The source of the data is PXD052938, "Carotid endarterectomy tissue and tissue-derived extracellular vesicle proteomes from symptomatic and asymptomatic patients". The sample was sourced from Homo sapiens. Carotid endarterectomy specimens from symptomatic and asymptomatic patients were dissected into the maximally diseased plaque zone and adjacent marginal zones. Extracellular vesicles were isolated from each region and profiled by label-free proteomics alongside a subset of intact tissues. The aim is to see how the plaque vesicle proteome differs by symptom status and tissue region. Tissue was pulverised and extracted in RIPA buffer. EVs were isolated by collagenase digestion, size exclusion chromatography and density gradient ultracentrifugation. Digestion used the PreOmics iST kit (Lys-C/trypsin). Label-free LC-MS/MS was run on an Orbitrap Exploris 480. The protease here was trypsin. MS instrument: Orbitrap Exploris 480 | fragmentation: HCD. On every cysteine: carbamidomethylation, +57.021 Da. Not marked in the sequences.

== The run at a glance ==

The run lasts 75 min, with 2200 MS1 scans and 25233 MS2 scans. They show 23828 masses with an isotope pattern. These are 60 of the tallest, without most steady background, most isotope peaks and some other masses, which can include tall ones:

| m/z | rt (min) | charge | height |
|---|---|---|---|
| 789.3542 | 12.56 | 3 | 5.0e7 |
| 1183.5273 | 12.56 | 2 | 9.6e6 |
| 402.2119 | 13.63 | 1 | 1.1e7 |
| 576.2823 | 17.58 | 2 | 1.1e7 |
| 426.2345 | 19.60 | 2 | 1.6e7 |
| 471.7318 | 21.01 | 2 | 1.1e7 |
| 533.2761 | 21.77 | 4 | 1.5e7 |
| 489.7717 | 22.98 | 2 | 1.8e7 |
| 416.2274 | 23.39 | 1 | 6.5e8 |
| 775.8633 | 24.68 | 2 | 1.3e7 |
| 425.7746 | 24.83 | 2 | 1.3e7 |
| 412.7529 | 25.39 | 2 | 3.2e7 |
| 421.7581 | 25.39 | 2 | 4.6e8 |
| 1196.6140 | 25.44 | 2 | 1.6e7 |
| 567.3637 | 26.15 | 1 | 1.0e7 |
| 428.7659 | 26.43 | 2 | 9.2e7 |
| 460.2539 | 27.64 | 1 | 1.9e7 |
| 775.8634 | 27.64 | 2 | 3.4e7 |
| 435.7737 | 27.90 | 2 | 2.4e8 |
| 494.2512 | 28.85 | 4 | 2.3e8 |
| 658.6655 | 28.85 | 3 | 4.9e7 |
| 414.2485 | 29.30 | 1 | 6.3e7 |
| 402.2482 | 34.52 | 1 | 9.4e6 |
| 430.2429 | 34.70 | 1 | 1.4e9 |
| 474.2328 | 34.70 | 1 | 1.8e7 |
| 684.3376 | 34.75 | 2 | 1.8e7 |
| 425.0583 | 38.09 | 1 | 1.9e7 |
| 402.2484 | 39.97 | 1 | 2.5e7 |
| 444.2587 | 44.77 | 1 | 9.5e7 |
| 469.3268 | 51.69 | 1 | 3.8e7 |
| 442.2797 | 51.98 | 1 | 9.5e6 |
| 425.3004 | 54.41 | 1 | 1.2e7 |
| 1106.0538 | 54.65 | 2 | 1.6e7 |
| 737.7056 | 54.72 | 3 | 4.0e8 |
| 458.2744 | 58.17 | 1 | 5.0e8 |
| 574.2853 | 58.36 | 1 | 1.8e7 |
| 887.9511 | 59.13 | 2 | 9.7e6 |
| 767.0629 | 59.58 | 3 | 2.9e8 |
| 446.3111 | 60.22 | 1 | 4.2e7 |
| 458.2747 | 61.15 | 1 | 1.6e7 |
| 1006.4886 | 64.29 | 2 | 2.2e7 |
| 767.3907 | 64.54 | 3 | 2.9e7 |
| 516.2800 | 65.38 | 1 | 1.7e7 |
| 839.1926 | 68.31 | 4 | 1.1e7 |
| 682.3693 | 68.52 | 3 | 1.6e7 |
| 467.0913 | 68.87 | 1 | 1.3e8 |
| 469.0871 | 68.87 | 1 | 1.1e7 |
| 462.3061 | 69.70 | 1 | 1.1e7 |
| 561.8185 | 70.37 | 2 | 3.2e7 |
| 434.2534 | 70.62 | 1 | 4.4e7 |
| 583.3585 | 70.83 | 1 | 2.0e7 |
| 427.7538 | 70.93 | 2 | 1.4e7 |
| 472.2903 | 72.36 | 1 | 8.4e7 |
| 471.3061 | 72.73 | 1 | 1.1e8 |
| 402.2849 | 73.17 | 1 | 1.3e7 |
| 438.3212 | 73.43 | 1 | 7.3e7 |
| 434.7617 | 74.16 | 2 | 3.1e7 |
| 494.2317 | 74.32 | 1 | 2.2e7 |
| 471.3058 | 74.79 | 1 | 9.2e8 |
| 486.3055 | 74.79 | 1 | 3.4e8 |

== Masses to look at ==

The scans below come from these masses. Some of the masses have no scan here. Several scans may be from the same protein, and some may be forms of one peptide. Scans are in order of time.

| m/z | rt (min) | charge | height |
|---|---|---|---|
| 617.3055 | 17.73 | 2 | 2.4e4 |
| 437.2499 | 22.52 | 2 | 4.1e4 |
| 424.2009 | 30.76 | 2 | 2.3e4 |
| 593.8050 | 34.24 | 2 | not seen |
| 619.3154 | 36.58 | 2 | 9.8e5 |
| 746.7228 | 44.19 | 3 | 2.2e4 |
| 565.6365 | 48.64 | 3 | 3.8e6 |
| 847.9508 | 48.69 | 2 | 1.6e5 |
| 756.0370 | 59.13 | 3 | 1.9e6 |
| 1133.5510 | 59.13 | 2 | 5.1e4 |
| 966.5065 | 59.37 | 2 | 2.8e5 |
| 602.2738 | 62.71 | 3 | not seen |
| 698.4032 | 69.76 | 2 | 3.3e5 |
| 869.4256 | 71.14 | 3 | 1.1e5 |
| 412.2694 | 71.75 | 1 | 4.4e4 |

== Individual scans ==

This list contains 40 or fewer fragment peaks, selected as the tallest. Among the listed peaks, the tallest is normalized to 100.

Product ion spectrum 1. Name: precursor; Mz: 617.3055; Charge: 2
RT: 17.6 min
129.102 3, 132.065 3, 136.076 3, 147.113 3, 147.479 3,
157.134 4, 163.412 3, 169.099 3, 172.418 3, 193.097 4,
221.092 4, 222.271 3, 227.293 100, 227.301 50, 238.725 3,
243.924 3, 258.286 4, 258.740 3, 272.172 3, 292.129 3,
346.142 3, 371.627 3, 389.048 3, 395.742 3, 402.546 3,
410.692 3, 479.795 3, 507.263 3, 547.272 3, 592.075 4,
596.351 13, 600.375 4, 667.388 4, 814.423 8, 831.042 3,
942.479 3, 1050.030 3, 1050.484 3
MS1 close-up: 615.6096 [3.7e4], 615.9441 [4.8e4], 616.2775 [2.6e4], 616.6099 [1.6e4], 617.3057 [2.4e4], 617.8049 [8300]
Peak annotations: 272.172 is y2 +PR, 596.351 is y5 +PVQ, 667.388 is y6 +A, 814.423 is y7 +M(ox), 942.479 is y8 +Q, 507.263 is y9++ +A, 221.092 is b2 +GY, 292.129 is b3 +A, 193.097 is a2, 136.076 is immonium Y
Ranked matches:
  GYAQM(ox)APVQPR [firm]
Source protein: Laminin subunit alpha-5 (LAMA5, O15230)

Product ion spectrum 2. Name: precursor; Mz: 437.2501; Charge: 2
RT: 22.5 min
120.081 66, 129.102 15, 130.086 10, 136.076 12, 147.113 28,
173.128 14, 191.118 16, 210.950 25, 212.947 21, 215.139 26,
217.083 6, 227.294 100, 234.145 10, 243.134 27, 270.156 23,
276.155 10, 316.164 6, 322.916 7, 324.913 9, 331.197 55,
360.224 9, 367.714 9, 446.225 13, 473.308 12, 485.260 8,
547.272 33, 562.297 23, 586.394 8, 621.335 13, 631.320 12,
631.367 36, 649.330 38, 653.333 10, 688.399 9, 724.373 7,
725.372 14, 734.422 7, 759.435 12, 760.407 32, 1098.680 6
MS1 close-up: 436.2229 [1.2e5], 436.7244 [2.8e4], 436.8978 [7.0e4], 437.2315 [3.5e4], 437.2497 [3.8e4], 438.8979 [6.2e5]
Peak annotations: 147.113 is y1 +K, 276.155 is y2 +E, 631.367 is y5 +EII, 760.407 is y6 +E, 243.134 is b2 +LE, 485.260 is b4 +EI, 129.102 is y1-H2O, 130.086 is y1-NH3, 215.139 is a2
Ranked matches:
  LEEIIEK [good]
  IEELIEK [speculative]
  LEELLEK [speculative]
Source protein: Cytochrome P450 4X1 (CYP4X1, Q8N118) (or a close relative)

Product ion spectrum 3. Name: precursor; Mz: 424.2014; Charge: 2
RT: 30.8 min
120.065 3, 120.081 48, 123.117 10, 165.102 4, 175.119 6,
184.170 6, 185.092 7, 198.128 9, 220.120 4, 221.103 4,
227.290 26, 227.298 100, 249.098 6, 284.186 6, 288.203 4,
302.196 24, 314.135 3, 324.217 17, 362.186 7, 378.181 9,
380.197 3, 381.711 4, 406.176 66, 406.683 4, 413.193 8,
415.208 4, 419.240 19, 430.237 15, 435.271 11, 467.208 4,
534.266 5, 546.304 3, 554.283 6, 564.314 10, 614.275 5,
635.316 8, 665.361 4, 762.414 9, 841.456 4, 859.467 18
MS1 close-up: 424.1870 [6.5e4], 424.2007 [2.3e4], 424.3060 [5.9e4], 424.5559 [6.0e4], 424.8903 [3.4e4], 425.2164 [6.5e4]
Peak annotations: 175.119 is y1 +R, 419.240 is y3 +PF, 534.266 is y4 +D, 635.316 is y5 +T, 314.135 is b3 +DPT, 185.092 is a2, 120.081 is immonium F
Ranked matches:
  DPTDPFR [firm]
Source protein: Laminin subunit alpha-5 (LAMA5, O15230)

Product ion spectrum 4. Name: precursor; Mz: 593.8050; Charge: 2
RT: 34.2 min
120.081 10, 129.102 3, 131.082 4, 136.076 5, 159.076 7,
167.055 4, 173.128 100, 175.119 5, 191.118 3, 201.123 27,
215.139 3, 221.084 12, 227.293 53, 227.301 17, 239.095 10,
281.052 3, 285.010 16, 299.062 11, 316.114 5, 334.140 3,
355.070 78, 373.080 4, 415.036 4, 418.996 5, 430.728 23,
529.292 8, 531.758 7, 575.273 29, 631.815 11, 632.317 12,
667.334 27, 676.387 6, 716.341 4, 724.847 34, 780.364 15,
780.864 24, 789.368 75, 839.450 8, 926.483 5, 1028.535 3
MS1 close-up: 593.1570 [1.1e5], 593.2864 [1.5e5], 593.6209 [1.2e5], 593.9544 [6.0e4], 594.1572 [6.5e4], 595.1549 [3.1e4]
Peak annotations: 676.387 is y6, 839.450 is y7 +Y, 926.483 is y8 +S, 159.076 is b2 +SA, 129.102 is y1-H2O, 131.082 is a2, 136.076 is immonium Y
Ranked matches:
  SATSYTLSLDK picked at isotope +1 [fair]
Source protein: Protein sidekick-1 (SDK1, Q7Z5N4), if the peptide is right

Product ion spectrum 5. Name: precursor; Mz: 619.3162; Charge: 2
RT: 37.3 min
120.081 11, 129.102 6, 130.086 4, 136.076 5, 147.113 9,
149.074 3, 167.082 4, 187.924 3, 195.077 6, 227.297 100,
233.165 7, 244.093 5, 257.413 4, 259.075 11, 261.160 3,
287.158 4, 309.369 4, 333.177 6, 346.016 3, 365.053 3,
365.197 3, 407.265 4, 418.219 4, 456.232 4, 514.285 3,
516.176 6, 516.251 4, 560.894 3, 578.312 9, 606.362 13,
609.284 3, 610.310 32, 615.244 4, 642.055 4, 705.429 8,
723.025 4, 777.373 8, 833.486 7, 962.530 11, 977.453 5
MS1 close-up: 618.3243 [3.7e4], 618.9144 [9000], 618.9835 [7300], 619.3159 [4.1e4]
Peak annotations: 147.113 is y1 +K, 407.265 is y3 +FL, 606.362 is y5 +AQ, 705.429 is y6 +V, 833.486 is y7 +Q, 962.530 is y8 +E, 129.102 is y1-H2O, 130.086 is y1-NH3, 259.075 is b2-NH3, 516.176 is b4-NH3, 615.244 is b5-NH3, 610.310 is precursor-H2O++, 120.081 is immonium F
Ranked matches:
  QM(ox)EQVAQFLK [firm]
Source protein: Transgelin (TAGLN, Q01995)

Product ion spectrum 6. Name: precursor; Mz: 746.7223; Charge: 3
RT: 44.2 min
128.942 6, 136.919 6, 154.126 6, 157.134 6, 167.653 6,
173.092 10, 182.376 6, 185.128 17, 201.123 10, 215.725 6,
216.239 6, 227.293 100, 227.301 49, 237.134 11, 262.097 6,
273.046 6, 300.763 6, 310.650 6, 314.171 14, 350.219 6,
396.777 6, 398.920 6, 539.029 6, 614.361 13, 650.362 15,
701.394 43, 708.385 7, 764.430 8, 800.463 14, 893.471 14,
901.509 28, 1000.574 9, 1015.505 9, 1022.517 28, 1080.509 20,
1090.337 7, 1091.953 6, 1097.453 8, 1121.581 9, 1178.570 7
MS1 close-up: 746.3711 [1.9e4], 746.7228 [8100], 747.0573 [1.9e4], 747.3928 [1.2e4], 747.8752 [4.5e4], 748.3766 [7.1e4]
Peak annotations: 614.361 is y6, 701.394 is y7 +S, 800.463 is y8 +V, 901.509 is y9 +T, 1000.574 is y10 +V, 237.134 is b2 +VH, 350.219 is b3 +L, 650.362 is b6 +SNV, 1080.509 is b10
Ranked matches:
  VHLSNVGPEM(ox)TGVTVSGLTPAR [good]
Source protein: Protein sidekick-1 (SDK1, Q7Z5N4)

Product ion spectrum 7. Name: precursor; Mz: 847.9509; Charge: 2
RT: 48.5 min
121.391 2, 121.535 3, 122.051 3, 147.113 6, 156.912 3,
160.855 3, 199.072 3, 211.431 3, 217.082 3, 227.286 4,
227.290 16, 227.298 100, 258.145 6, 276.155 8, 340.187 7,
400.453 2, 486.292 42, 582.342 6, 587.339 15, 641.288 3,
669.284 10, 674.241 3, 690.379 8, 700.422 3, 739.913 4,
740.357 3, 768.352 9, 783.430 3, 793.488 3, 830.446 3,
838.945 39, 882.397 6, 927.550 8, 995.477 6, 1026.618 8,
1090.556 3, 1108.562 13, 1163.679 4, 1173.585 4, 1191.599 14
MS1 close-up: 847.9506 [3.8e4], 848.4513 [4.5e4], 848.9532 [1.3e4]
Peak annotations: 147.113 is y1 +K, 276.155 is y2 +E, 486.292 is y4 +PL, 587.339 is y5 +T, 700.422 is y6 +I, 927.550 is y8 +NL, 1026.618 is y9 +V, 1163.679 is y10 +H, 582.342 is y10++, 690.379 is y12++ +TD, 739.913 is y13++ +V, 783.430 is y14++ +S, 217.082 is b2 +ES, 669.284 is b6, 768.352 is b7 +V, 882.397 is b8 +N, 995.477 is b9 +L, 1108.562 is b10 +I, 258.145 is y2-H2O, 199.072 is b2-H2O, 1090.556 is b10-H2O, 1191.599 is b11-H2O, 641.288 is a6, 740.357 is a7, 838.945 is precursor-H2O++, 340.187 is internal PLE
Ranked matches:
  ESVTDHVNLITPLEK [firm]
Source protein: Serum amyloid P-component (APCS, P02743)

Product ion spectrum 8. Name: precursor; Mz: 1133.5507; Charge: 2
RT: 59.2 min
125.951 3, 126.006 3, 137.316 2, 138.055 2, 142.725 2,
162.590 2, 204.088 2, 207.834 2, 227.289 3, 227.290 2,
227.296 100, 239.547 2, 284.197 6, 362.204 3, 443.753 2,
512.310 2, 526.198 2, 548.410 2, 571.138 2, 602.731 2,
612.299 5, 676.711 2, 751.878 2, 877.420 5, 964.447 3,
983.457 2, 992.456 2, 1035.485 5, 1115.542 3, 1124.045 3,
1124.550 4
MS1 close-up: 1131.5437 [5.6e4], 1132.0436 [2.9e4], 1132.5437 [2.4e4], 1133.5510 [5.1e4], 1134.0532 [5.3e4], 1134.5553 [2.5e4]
Peak annotations: 362.204 is y3 +SQK, 612.299 is y5 +SY, 877.420 is y7 +HQ, 964.447 is y8 +S, 1035.485 is y9 +A, 284.197 is b3 +LGI, 512.310 is b5 +LD, 1124.550 is precursor-H2O++
Ranked matches:
  LGILDFTEQDVASHQSYSQK [good]
Source protein: Hematopoietic progenitor cell antigen CD34 (CD34, P28906)

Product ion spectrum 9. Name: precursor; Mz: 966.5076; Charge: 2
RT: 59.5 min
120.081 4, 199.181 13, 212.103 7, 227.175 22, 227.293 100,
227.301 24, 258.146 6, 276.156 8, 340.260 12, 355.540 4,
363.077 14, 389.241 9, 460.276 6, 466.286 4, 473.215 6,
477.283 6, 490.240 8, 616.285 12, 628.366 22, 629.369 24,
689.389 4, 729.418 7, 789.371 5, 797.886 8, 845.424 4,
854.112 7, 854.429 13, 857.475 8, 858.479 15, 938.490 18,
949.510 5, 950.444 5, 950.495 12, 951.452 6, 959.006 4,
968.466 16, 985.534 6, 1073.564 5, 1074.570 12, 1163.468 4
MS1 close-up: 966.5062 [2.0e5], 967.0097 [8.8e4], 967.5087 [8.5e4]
Peak annotations: 276.156 is y2 +EK, 389.241 is y3 +I, 460.276 is y4 +A, 628.366 is y6 +PA, 729.418 is y7 +T, 857.475 is y9 +GA, 985.534 is y10 +Q, 227.175 is b2 +LL, 340.260 is b3 +L, 689.389 is b6 +FSD, 258.146 is y2-H2O, 199.181 is a2, 120.081 is immonium F
Ranked matches:
  LLLFSDGNSQGATPAAIEK [firm]
Source protein: Collagen alpha-1(VI) chain (COL6A1, P12109)

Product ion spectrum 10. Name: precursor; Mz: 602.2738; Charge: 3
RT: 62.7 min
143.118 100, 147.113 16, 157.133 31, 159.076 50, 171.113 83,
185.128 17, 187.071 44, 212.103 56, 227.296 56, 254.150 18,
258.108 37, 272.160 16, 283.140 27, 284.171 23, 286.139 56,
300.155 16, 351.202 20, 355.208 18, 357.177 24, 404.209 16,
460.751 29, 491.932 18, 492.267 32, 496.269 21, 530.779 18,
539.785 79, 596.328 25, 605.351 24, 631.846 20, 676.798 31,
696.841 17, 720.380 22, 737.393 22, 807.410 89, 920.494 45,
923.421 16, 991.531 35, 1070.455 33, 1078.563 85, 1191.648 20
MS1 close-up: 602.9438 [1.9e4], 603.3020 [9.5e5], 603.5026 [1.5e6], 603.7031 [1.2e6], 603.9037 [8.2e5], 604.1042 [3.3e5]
Peak annotations: 147.113 is y1 +K, 920.494 is y8, 460.751 is y8++, 991.531 is y9 +A, 496.269 is y9++, 187.071 is b2 +AD, 258.108 is b3 +A, 1191.648 is y11-CH4SO, 159.076 is a2
Ranked matches:
  ADAECYTAM(ox)KIAEANK picked at isotope +3 [speculative]
Source protein: Erlin-2 (ERLIN2, O94905), if the peptide is right

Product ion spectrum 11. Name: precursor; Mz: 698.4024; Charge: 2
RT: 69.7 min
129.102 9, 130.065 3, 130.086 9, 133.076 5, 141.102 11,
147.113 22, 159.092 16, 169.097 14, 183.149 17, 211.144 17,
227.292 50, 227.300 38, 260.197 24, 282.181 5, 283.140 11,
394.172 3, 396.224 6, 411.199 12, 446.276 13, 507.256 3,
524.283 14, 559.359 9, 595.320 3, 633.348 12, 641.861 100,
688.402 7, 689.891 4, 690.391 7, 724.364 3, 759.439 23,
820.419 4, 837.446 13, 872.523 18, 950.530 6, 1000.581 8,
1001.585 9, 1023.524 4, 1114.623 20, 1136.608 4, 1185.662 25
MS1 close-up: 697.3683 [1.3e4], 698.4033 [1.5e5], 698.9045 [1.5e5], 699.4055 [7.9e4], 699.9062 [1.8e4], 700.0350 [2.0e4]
Peak annotations: 147.113 is y1 +K, 260.197 is y2 +L, 446.276 is y3 +W, 559.359 is y4 +L, 688.402 is y5 +E, 759.439 is y6 +A, 872.523 is y7 +L, 1000.581 is y8 +Q, 1114.623 is y9 +N, 1185.662 is y10 +A, 641.861 is y11++ +P, 211.144 is b2 +IP, 282.181 is b3 +A, 396.224 is b4 +N, 524.283 is b5 +Q, 837.446 is b8 +LAE, 950.530 is b9 +L, 1136.608 is b10 +W, 129.102 is y1-H2O, 130.086 is y1-NH3, 633.348 is y11-NH3++, 507.256 is b5-NH3, 690.391 is b7-H2O, 820.419 is b8-NH3, 183.149 is a2, 689.891 is precursor-NH3++, 141.102 is internal PA-CO, 169.097 is internal PA, 283.140 is internal PAN, 411.199 is internal PANQ, 595.320 is internal PANQLA, 159.092 is immonium W, 1001.585 is y8 iso1
Ranked matches:
  IPANQLAELWLK [firm]
Source protein: Myoferlin (MYOF, Q9NZM1)

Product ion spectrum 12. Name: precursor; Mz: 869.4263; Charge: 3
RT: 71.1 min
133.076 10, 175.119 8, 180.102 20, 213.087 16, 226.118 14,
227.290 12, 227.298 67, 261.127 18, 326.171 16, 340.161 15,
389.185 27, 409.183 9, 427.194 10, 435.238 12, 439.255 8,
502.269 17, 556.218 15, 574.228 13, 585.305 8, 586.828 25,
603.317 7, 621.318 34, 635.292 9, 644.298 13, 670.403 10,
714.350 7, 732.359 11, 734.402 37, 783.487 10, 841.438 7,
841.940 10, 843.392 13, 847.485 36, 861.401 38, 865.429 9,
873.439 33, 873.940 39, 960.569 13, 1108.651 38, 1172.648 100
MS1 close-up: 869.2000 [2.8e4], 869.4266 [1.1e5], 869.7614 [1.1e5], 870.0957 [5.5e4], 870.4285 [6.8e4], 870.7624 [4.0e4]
Peak annotations: 175.119 is y1 +R, 226.118 is y3++ +M(diox)I, 873.439 is y14++, 261.127 is b2 +LM(ox), 389.185 is b3 +Q, 502.269 is b4 +L, 603.317 is b5 +T, 732.359 is b6 +E, 861.401 is b7 +E, 585.305 is b5-H2O, 714.350 is b6-H2O, 843.392 is b7-H2O, 326.171 is internal PDI, 340.161 is internal PQN, 427.194 is internal PQNS, 439.255 is internal PDII, 873.940 is y14++ iso1
Ranked matches:
  LM(ox)QLTEEPQNSMPDIIIWM(diox)IR [speculative]
  LM(ox)QLTEEPQNSM(diox)PDIIIWMIR [speculative]
  LM(ox)QLTEEPQNSMPDIIIW(diox)MIR [speculative]
Source protein: Myoferlin (MYOF, Q9NZM1), if the peptide is right

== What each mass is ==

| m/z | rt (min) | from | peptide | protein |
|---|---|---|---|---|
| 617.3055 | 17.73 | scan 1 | GYAQM(ox)APVQPR | LAMA5 |
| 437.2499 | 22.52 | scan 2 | LEEIIEK | CYP4X1 (or a close relative) |
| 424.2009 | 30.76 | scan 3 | DPTDPFR | LAMA5 |
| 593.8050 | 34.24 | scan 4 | SATSYTLSLDK picked at isotope +1 (uncertain) | SDK1, if the peptide is right |
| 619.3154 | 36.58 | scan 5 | QM(ox)EQVAQFLK | TAGLN |
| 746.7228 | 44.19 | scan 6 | VHLSNVGPEM(ox)TGVTVSGLTPAR | SDK1 |
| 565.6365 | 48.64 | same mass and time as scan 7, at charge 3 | ESVTDHVNLITPLEK | APCS |
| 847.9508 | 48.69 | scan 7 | ESVTDHVNLITPLEK | APCS |
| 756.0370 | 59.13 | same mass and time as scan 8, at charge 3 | LGILDFTEQDVASHQSYSQK | CD34 |
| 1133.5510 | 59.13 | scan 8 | LGILDFTEQDVASHQSYSQK | CD34 |
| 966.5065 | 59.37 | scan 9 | LLLFSDGNSQGATPAAIEK | COL6A1 |
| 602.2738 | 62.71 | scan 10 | ADAECYTAM(ox)KIAEANK picked at isotope +3 (only a guess) | ERLIN2, if the peptide is right |
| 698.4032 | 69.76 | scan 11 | IPANQLAELWLK | MYOF |
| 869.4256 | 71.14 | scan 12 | LM(ox)QLTEEPQNSMPDIIIWM(diox)IR (only a guess) | MYOF, if the peptide is right |
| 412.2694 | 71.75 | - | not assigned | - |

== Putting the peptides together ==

- Scans 1 and 3: 2 peptides of Laminin subunit alpha-5 (LAMA5, O15230). These scans cover residues 313-319 and 905-915 of its 3695 residues.